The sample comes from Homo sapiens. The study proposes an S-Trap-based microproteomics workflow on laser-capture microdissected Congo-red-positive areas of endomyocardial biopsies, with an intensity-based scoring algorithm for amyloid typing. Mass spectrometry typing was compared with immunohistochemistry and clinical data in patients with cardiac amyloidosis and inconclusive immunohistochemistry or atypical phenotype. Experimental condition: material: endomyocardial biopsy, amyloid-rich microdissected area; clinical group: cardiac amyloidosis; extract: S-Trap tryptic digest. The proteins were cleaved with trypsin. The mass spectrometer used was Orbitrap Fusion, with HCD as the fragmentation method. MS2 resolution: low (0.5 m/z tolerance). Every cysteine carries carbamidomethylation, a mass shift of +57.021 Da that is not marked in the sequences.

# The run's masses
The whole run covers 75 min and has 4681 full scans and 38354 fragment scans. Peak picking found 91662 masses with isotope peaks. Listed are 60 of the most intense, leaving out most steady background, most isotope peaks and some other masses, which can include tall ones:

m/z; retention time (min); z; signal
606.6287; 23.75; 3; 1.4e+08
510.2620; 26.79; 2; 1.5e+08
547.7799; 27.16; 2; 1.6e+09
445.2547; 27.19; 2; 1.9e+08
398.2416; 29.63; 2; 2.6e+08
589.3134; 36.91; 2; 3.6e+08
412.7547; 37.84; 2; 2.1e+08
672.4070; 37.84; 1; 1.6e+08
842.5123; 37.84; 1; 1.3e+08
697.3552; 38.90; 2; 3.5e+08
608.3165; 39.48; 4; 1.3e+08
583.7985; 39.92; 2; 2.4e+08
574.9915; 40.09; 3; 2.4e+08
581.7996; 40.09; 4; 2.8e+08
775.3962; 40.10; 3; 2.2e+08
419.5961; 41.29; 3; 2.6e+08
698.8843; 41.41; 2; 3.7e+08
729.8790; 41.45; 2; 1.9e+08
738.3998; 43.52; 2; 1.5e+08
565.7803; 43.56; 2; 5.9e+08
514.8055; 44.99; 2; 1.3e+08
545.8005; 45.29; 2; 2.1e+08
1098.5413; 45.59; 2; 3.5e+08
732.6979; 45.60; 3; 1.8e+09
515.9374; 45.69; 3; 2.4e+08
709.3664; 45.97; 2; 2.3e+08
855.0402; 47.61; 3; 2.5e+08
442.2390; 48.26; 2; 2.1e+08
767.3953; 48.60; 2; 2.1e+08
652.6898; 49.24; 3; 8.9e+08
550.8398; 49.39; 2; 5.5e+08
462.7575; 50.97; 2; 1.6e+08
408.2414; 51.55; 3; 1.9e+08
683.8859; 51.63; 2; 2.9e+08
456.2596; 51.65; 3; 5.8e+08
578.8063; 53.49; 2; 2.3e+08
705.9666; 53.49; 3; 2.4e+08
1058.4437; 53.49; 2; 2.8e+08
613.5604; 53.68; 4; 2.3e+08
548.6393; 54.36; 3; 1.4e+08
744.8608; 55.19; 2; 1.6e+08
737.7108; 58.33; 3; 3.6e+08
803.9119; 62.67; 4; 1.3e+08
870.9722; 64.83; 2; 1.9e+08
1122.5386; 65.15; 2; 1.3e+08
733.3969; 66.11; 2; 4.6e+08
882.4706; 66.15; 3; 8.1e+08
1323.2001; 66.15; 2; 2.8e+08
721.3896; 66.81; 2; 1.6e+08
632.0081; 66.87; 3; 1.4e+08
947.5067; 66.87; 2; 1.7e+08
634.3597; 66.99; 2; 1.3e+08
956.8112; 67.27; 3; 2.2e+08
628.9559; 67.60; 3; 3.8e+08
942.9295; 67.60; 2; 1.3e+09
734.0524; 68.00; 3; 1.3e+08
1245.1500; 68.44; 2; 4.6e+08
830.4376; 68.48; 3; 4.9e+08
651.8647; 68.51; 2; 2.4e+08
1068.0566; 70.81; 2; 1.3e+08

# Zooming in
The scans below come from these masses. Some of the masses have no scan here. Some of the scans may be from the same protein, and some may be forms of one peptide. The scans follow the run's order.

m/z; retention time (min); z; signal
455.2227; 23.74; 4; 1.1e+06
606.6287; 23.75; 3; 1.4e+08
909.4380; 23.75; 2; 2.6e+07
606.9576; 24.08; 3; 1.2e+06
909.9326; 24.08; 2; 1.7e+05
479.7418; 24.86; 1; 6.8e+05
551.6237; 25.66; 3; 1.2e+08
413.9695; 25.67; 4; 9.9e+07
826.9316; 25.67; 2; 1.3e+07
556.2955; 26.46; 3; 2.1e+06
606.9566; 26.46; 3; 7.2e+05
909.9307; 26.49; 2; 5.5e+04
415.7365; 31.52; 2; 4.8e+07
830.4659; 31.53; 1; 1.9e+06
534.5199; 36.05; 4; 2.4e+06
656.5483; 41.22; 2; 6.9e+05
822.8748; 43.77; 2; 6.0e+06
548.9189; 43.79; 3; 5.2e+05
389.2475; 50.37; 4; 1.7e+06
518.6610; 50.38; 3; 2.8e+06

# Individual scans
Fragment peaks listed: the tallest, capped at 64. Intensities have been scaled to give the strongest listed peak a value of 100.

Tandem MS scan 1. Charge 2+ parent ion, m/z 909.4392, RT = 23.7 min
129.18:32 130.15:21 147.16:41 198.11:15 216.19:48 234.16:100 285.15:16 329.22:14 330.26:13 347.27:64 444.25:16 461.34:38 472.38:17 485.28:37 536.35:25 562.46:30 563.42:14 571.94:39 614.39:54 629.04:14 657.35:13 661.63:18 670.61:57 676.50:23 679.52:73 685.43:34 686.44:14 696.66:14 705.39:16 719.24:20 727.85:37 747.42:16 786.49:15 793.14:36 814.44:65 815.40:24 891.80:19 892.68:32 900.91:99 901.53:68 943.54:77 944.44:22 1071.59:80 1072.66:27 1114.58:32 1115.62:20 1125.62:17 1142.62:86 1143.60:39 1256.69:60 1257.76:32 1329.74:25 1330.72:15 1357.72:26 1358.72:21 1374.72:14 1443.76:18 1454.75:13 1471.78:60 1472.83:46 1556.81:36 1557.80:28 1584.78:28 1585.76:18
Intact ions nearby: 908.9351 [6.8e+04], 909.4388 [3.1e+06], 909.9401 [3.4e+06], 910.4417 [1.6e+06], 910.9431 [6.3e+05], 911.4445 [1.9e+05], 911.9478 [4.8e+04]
Matches: {"RQAEEAEEQANTNLSK": 0.99}
Protein: Myosin-7 (MYH7, P12883) (or a close relative)
Peak annotations: 129.18 = a1; 147.16 = y1; 216.19 = y2-H2O; 234.16 = y2; 285.15 = b2; 329.22 = y3-H2O; 347.27 = y3; 444.25 = y4-NH3; 461.34 = y4; 472.38 = b8^2; 485.28 = b4; 536.35 = b9^2; 562.46 = y5; 563.42 = y5 M+1; 571.94 = b10^2; 614.39 = b5; 629.04 = b11^2; 657.35 = a6; 676.50 = y6; 679.52 = b12^2; 685.43 = b6; 686.44 = b6 M+1; 747.42 = y7; 786.49 = a7; 793.14 = b14^2; 814.44 = b7; 815.40 = b7 M+1; 900.91 = prec-H2O^2; 943.54 = b8; 944.44 = b8 M+1; 1071.59 = b9; 1072.66 = b9 M+1; 1125.62 = b10-NH3; 1142.62 = b10; 1143.60 = b10 M+1; 1256.69 = b11; 1257.76 = b11 M+1; 1329.74 = a12; 1357.72 = b12; 1358.72 = b12 M+1; 1443.76 = a13; 1454.75 = b13-NH3; 1471.78 = b13; 1472.83 = b13 M+1; 1584.78 = b14; 1585.76 = b14 M+1

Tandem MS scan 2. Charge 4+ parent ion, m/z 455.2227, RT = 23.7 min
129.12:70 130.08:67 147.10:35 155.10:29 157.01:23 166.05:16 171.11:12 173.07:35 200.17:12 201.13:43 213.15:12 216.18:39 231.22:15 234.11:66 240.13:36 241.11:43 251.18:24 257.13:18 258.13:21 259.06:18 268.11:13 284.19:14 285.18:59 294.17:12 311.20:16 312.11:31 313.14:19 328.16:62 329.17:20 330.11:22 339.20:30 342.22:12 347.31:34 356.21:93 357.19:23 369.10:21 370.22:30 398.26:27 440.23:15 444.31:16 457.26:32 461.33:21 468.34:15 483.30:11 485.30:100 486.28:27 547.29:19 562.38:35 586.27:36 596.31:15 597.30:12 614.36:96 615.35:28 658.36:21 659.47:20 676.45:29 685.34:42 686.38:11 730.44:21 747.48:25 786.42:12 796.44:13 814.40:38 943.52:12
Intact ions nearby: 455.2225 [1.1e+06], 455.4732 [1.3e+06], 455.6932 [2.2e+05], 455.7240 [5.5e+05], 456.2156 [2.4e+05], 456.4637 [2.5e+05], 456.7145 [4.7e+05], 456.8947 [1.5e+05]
The same neutral mass as scan 1, in a different charge state and at about the same time. The peaks in common include scan 1's b8, y1, y2, y3, y4, y5, y6 and y7.
Matches: {"RQAEEAEEQANTNLSK": 0.99}
Protein: Myosin-7 (MYH7, P12883) (or a close relative)
Peak annotations: 129.12 = a1 or y1-H2O; 147.10 = y1; 231.22 = y4^2; 234.11 = y2; 257.13 = a2; 285.18 = b2; 328.16 = a3; 347.31 = y3; 356.21 = b3; 357.19 = b3 M+1; 444.31 = y4-NH3; 461.33 = y4; 485.30 = b4; 486.28 = b4 M+1; 562.38 = y5; 596.31 = b5-H2O; 614.36 = b5; 615.35 = b5 M+1; 658.36 = y6-H2O or y12-H2O^2; 676.45 = y6; 685.34 = b6; 686.38 = b6 M+1; 730.44 = y7-NH3; 747.48 = y7; 786.42 = a7; 796.44 = b7-H2O; 814.40 = b7; 943.52 = b8

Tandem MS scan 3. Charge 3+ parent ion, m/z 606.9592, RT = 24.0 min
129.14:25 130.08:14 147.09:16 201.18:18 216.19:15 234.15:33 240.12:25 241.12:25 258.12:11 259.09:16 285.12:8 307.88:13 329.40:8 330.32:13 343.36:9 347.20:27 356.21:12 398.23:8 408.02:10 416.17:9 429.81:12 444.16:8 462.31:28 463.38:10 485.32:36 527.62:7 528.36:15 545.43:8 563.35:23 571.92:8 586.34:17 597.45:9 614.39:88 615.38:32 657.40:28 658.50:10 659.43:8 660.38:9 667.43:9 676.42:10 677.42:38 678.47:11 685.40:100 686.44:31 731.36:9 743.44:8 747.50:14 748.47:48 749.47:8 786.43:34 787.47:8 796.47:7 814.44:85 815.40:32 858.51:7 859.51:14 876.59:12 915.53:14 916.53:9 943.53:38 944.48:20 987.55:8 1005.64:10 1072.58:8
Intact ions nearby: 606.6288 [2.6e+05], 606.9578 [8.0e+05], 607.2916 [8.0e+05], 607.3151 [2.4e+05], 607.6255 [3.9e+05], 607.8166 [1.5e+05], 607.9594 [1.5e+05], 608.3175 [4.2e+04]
Relative to scan 1, this peptide measures about 0.99 Da heavier. The peaks in common include scan 1's b5, b6, b7, b8, b10^2, y1, y2 and y3.
Matches: {"RQAEEAEEQANTN[Deamidated]LSK": 0.98}
Protein: Myosin-7 (MYH7, P12883) (or a close relative)
Peak annotations: 129.14 = a1 or y1-H2O; 147.09 = y1; 216.19 = y2-H2O; 234.15 = y2; 285.12 = b2; 307.88 = b5^2; 329.40 = y3-H2O; 330.32 = y3-NH3; 343.36 = b6^2; 347.20 = y3; 356.21 = b3; 408.02 = b7^2; 429.81 = y8-H2O^2; 462.31 = y4; 463.38 = y4 M+1; 485.32 = b4; 563.35 = y5; 571.92 = b10^2; 586.34 = a5; 614.39 = b5; 615.38 = b5 M+1; 657.40 = a6; 660.38 = y6-NH3; 667.43 = b6-H2O; 677.42 = y6; 678.47 = y6 M+1; 685.40 = b6; 686.44 = b6 M+1; 748.47 = y7; 749.47 = y7 M+1; 786.43 = a7; 796.47 = b7-H2O; 814.44 = b7; 815.40 = b7 M+1; 858.51 = y8-H2O; 859.51 = y8-NH3; 876.59 = y8; 943.53 = b8; 944.48 = b8 M+1; 987.55 = y9-H2O; 1005.64 = y9

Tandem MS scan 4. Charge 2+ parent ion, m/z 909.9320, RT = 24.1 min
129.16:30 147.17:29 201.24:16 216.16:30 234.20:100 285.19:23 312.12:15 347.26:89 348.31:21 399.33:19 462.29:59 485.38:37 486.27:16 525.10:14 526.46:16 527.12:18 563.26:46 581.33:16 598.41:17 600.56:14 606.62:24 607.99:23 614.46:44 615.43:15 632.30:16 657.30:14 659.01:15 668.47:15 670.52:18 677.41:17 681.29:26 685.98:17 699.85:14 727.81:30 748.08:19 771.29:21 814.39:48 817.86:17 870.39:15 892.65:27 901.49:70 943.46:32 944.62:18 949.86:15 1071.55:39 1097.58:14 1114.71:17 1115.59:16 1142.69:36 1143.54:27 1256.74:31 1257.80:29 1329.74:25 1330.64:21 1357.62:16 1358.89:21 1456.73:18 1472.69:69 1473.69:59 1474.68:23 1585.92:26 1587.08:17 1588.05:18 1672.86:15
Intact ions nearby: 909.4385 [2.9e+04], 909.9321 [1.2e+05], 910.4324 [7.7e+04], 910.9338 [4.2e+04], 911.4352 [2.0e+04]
Same neutral mass as scan 3, in a different charge state and at about the same time. Recurring here: scan 3's b7, b8, y1, y2, y3, y4, y5 and y6.
Matches: {"RQAEEAEEQANTN[Deamidated]LSK": 0.99}
Protein: Myosin-7 (MYH7, P12883) (or a close relative)
Peak annotations: 129.16 = a1 or y1-H2O; 147.17 = y1; 216.16 = y2-H2O; 234.20 = y2; 285.19 = b2; 347.26 = y3; 462.29 = y4; 485.38 = b4; 486.27 = b4 M+1; 563.26 = y5; 614.46 = b5; 615.43 = b5 M+1; 657.30 = a6; 659.01 = y12-H2O^2; 677.41 = y6; 814.39 = b7; 943.46 = b8; 944.62 = b8 M+1; 1071.55 = b9; 1142.69 = b10; 1143.54 = b10 M+1; 1256.74 = b11; 1257.80 = b11 M+1; 1357.62 = b12; 1472.69 = b13; 1473.69 = b13 M+1; 1672.86 = b15

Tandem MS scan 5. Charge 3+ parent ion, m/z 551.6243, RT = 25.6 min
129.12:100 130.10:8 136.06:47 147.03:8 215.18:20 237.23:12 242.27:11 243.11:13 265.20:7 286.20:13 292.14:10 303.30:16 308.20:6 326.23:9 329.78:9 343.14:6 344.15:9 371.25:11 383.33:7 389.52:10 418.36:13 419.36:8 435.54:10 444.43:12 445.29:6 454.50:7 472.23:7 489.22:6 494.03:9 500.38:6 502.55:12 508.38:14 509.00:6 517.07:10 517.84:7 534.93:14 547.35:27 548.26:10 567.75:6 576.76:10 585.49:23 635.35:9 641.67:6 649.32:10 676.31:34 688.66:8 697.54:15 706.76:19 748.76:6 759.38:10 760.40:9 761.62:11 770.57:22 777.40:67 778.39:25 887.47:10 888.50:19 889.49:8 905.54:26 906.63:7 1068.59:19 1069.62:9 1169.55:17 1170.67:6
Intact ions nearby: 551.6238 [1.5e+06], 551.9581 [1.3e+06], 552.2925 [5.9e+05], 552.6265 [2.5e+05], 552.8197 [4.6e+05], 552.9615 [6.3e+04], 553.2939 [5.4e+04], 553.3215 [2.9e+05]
Matches: {"IKELTYQTEEDRK": 0.99}
Protein: Myosin-7 (MYH7, P12883)
Peak annotations: 129.12 = y1-H2O; 136.06 = immonium Y; 242.27 = b2; 303.30 = y2; 371.25 = b3; 389.52 = y6^2; 418.36 = y3; 444.43 = y7-H2O^2; 489.22 = b8^2; 534.93 = y8^2; 547.35 = y4; 548.26 = y4 M+1; 585.49 = y9^2 or b5; 676.31 = y5; 697.54 = y11-H2O^2; 706.76 = y11^2; 761.62 = y12-H2O^2; 770.57 = y12^2; 777.40 = y6; 778.39 = y6 M+1; 887.47 = y7-H2O; 888.50 = y7-NH3; 889.49 = y7-NH3 M+1; 905.54 = y7; 906.63 = y7 M+1; 1068.59 = y8; 1069.62 = y8 M+1; 1169.55 = y9; 1170.67 = y9 M+1

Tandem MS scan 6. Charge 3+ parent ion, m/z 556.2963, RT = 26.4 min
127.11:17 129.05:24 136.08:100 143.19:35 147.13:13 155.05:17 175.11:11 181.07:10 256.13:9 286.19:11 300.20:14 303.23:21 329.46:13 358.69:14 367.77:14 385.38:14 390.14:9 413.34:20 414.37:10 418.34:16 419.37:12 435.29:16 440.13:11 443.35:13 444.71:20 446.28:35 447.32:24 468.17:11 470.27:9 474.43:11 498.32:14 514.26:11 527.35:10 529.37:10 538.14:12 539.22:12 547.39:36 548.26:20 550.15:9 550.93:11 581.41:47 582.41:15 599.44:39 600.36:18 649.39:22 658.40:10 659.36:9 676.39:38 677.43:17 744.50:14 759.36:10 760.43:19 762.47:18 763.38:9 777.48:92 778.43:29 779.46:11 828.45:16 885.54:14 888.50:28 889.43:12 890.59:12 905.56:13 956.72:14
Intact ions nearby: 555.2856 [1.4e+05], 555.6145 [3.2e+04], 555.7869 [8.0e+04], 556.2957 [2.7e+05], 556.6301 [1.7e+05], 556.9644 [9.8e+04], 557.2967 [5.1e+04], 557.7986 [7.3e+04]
Against scan 5, the neutral mass is about 14.02 Da heavier. The peaks in common include scan 5's y2, y3, y4, y5 and y7. Moved by the same mass: scan 5's b3 to 385.38.
Matches: {"IK[Methyl]ELTYQTEEDRK": 0.75, "IKE[Methyl]LTYQTEEDRK": 0.10, "something else": 0.15}
Too few site-determining ions to place the modification firmly.
Protein: Myosin-7 (MYH7, P12883)
Peak annotations for the first candidate: 136.08 = immonium Y; 147.13 = y1; 286.19 = y2-NH3; 303.23 = y2; 385.38 = b3; 418.34 = y3; 498.32 = b4; 529.37 = y4-H2O; 547.39 = y4; 581.41 = b5-H2O; 599.44 = b5; 600.36 = b5 M+1; 658.40 = y5-H2O; 676.39 = y5; 677.43 = y5 M+1; 744.50 = b6-H2O; 762.47 = b6; 763.38 = b6 M+1; 777.48 = y6 or y12^2; 888.50 = y7-NH3; 889.43 = y7-NH3 M+1; 905.56 = y7

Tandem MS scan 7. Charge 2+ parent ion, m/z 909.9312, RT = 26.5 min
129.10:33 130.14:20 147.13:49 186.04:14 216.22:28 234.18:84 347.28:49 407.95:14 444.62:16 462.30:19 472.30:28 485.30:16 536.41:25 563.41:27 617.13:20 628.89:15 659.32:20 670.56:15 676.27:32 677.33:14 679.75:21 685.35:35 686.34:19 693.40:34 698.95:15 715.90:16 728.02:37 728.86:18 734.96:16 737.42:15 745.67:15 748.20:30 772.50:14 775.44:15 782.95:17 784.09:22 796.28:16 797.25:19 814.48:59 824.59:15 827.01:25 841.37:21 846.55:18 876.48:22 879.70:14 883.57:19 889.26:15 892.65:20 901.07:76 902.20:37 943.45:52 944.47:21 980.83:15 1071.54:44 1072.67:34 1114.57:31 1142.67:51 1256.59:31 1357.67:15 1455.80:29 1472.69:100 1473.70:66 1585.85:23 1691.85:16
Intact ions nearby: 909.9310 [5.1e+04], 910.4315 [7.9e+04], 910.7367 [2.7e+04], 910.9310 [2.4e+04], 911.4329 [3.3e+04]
Same precursor as scan 4, but 2 min later. Shared peaks include that scan's b11, b12, b13, y1, y2, y3, y4 and y5.
Matches: {"RQAEEAEEQANTN[Deamidated]LSK": 0.99}
Protein: Myosin-7 (MYH7, P12883) (or a close relative)
Peak annotations: 129.10 = a1 or y1-H2O; 147.13 = y1; 216.22 = y2-H2O; 234.18 = y2; 347.28 = y3; 462.30 = y4; 472.30 = b8^2; 485.30 = b4; 536.41 = b9^2; 563.41 = y5; 628.89 = b11^2; 685.35 = b6; 686.34 = b6 M+1; 796.28 = b7-H2O; 797.25 = b7-NH3; 814.48 = b7; 876.48 = y8; 901.07 = prec-H2O^2; 943.45 = b8; 944.47 = b8 M+1; 1071.54 = b9; 1072.67 = b9 M+1; 1142.67 = b10; 1256.59 = b11; 1357.67 = b12; 1472.69 = b13; 1473.70 = b13 M+1; 1585.85 = b14

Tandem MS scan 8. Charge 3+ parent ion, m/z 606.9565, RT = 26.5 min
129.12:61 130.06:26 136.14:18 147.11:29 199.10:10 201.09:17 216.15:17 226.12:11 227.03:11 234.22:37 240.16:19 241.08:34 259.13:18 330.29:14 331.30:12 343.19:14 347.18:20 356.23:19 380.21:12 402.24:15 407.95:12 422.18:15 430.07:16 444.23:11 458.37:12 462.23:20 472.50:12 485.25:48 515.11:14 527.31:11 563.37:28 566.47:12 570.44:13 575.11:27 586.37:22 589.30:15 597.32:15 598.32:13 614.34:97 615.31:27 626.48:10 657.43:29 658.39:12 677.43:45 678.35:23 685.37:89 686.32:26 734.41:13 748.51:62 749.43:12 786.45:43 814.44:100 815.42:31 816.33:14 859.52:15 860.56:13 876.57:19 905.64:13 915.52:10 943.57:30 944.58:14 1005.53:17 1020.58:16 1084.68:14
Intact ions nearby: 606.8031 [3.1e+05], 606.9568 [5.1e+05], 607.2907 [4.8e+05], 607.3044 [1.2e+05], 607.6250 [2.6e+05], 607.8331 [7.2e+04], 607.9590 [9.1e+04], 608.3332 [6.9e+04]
Same neutral mass as scan 7, in a different charge state and at about the same time. The peaks in common include that scan's b8, b8^2, y1, y2, y3, y4, y5 and y8.
Matches: {"RQAEEAEEQANTN[Deamidated]LSK": 0.95}
Protein: Myosin-7 (MYH7, P12883) (or a close relative)
Peak annotations: 129.12 = a1 or y1-H2O; 147.11 = y1; 216.15 = y2-H2O; 234.22 = y2; 343.19 = b6^2; 347.18 = y3; 356.23 = b3; 407.95 = b7^2; 444.23 = y4-H2O; 462.23 = y4; 472.50 = b8^2; 485.25 = b4; 563.37 = y5; 597.32 = b5-NH3; 614.34 = b5; 615.31 = b5 M+1; 677.43 = y6; 678.35 = y6 M+1; 685.37 = b6; 686.32 = b6 M+1; 748.51 = y7; 749.43 = y7 M+1; 786.45 = a7; 814.44 = b7; 815.42 = b7 M+1; 876.57 = y8; 943.57 = b8; 944.58 = b8 M+1; 1005.53 = y9

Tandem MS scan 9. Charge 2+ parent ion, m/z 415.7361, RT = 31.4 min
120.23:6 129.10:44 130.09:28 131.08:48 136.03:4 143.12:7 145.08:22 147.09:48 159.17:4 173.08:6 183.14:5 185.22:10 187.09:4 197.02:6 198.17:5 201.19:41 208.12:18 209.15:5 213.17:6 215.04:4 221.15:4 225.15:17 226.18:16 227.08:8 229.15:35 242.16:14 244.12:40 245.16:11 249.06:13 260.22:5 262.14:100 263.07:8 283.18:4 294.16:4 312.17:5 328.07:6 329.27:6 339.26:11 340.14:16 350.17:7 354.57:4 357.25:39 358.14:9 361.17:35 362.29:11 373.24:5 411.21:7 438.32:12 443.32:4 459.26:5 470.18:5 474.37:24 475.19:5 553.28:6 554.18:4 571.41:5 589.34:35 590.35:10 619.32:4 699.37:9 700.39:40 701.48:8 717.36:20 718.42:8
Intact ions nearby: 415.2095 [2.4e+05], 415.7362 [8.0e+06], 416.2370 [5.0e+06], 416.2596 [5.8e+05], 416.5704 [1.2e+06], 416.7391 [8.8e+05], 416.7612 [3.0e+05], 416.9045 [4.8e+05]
Matches: {"LQDLVDK": 0.99}
Protein: Myosin-7 (MYH7, P12883) (or a close relative)
Peak annotations: 129.10 = y1-H2O; 147.09 = y1; 225.15 = b2-NH3; 242.16 = b2; 244.12 = y2-H2O; 262.14 = y2; 339.26 = b3-H2O; 340.14 = b3-NH3; 357.25 = b3; 358.14 = b3 M+1; 361.17 = y3; 362.29 = y3 M+1; 470.18 = b4; 474.37 = y4; 475.19 = y4 M+1; 571.41 = y5-H2O; 589.34 = y5; 590.35 = y5 M+1; 699.37 = y6-H2O; 700.39 = y6-NH3; 701.48 = y6-NH3 M+1; 717.36 = y6; 718.42 = y6 M+1

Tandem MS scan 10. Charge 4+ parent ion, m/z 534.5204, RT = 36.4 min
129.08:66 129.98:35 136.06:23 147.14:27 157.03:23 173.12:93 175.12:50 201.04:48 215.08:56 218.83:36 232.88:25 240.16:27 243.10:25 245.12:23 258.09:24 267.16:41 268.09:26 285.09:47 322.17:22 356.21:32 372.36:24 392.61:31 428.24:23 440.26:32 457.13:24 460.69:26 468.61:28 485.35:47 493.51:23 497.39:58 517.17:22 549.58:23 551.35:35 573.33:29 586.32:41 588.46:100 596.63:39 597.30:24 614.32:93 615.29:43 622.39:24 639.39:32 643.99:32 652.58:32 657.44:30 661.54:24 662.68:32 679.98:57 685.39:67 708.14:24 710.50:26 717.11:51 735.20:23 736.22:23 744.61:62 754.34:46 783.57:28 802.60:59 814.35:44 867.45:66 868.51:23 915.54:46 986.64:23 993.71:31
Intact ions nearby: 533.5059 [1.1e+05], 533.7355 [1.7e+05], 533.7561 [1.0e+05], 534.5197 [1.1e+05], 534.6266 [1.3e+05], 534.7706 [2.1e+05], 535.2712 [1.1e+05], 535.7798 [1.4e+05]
Compared with scan 1, this peptide measures about 317.19 Da heavier. Recurring here: that scan's b2, b4, b5, b6 and b7. Shifted by that mass: scan 1's y2 to 551.35 (y4 here).
Matches: {"RQAEEAEEQANTNLSK[Methyl]FR": 0.85, "something else": 0.15}
Protein: Myosin-7 (MYH7, P12883) (or a close relative)
Peak annotations: 129.08 = a1; 157.03 = y1-H2O; 175.12 = y1; 232.88 = y3^2; 243.10 = b4^2; 267.16 = b2-H2O; 285.09 = b2; 322.17 = y2; 356.21 = b3; 485.35 = b4; 551.35 = y4; 597.30 = b5-NH3 or y10^2; 614.32 = b5; 615.29 = b5 M+1; 661.54 = y11^2; 685.39 = b6; 814.35 = b7

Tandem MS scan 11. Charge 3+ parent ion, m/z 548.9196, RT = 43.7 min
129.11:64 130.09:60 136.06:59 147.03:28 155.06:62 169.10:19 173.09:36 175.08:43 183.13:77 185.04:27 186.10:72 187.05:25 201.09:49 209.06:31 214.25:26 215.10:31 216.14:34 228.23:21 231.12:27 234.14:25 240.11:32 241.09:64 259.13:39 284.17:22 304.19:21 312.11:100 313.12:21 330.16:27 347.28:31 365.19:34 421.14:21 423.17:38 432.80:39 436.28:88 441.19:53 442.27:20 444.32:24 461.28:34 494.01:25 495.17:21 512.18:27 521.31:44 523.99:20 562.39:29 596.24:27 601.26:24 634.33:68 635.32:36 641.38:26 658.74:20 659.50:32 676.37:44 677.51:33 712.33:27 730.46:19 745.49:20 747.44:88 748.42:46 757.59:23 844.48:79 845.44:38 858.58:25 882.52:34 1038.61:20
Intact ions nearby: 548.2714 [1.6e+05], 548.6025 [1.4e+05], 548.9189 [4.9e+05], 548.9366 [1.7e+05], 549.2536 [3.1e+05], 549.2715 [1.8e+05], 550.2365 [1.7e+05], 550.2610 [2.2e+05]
Compared with scan 2, the neutral mass is about 173.12 Da lighter. Recurring here: that scan's y1, y2, y3, y4, y4^2, y5, y6 and y7. Moved by the same mass: that scan's b3 to 183.13 (b2 here), b4 to 312.11 (b3 here), b5 to 441.19 (b4 here), b6 to 512.18 (b5 here).
Matches: {"[Gln->pyro-Glu]-QAEEAEEQANTNLSK": 0.99}
Protein: Myosin-7 (MYH7, P12883) (or a close relative)
Peak annotations: 129.11 = y1-H2O; 147.03 = y1; 155.06 = a2; 183.13 = b2; 231.12 = y4^2; 234.14 = y2; 284.17 = a3; 312.11 = b3; 347.28 = y3; 423.17 = b4-H2O; 441.19 = b4; 442.27 = b4 M+1; 444.32 = y4-NH3; 461.28 = y4; 512.18 = b5; 562.39 = y5; 676.37 = y6; 747.44 = y7; 748.42 = y7 M+1

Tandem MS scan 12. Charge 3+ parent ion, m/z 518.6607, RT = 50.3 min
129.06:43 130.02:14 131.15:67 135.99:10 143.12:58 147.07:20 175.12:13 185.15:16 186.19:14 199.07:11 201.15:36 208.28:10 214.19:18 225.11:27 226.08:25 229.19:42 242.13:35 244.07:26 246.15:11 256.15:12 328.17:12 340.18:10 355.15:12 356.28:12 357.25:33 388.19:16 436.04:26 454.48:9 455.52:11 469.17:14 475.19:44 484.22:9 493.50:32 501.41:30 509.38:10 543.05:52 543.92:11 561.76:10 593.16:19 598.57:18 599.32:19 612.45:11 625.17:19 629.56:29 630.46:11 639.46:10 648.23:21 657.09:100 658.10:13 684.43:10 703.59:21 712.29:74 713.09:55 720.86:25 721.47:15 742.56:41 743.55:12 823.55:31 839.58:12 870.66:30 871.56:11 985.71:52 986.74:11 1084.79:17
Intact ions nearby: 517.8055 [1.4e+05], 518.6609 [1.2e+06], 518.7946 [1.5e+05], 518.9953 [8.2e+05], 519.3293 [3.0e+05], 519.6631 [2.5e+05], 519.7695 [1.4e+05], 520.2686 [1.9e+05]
Compared with scan 9, this peptide measures about 723.50 Da heavier. Recurring here: that scan's b2, b3 and y1. Moved by the same mass: scan 9's y2 to 985.71 (y8 here), y3 to 1084.79 (y9 here).
Matches: {"LQDLVDKLQLK[Methyl]VK": 0.90}
Protein: Myosin-7 (MYH7, P12883) (or a close relative)
Peak annotations: 129.06 = y1-H2O; 147.07 = y1; 214.19 = a2; 242.13 = b2; 246.15 = y2; 340.18 = b3-NH3; 357.25 = b3; 388.19 = y3; 436.04 = y7^2; 454.48 = b8-H2O^2; 493.50 = y8^2; 501.41 = y4; 543.05 = y9^2; 599.32 = y10^2; 612.45 = y5-NH3; 629.56 = y5; 630.46 = y5 M+1; 657.09 = y11^2; 684.43 = b6; 720.86 = y12^2; 742.56 = y6; 743.55 = y6 M+1; 870.66 = y7; 871.56 = y7 M+1; 985.71 = y8; 986.74 = y8 M+1; 1084.79 = y9

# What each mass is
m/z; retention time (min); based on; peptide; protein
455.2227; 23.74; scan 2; RQAEEAEEQANTNLSK; MYH7 (or a close relative)
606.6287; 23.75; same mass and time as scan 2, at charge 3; RQAEEAEEQANTNLSK; MYH7 (or a close relative)
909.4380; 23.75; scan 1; RQAEEAEEQANTNLSK; MYH7 (or a close relative)
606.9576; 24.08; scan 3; RQAEEAEEQANTN[Deamidated]LSK; MYH7 (or a close relative)
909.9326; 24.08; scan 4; RQAEEAEEQANTN[Deamidated]LSK; MYH7 (or a close relative)
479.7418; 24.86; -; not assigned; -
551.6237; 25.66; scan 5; IKELTYQTEEDRK; MYH7
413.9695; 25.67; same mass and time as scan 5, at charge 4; IKELTYQTEEDRK; MYH7
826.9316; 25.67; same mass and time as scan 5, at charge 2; IKELTYQTEEDRK; MYH7
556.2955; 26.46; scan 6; IK[Methyl]ELTYQTEEDRK (site uncertain); MYH7
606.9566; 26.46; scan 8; RQAEEAEEQANTN[Deamidated]LSK; MYH7 (or a close relative)
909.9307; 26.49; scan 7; RQAEEAEEQANTN[Deamidated]LSK; MYH7 (or a close relative)
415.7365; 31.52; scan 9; LQDLVDK; MYH7 (or a close relative)
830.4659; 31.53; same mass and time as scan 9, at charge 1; LQDLVDK; MYH7 (or a close relative)
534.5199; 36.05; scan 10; RQAEEAEEQANTNLSK[Methyl]FR; MYH7 (or a close relative)
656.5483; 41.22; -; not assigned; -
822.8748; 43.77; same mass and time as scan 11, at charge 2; [Gln->pyro-Glu]-QAEEAEEQANTNLSK; MYH7 (or a close relative)
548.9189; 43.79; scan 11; [Gln->pyro-Glu]-QAEEAEEQANTNLSK; MYH7 (or a close relative)
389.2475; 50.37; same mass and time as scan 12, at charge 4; LQDLVDKLQLK[Methyl]VK; MYH7 (or a close relative)
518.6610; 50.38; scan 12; LQDLVDKLQLK[Methyl]VK; MYH7 (or a close relative)

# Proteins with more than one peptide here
- Scans 1, 2, 3, 4, 5, 6, 7, 8, 9, 10, 11 and 12: 6 peptides of Myosin-7 (MYH7, P12883). These scans cover residues 1847-1859, 1864-1876 and 1880-1897 of its 1935 residues. 5 of the peptides could also come from a close relative.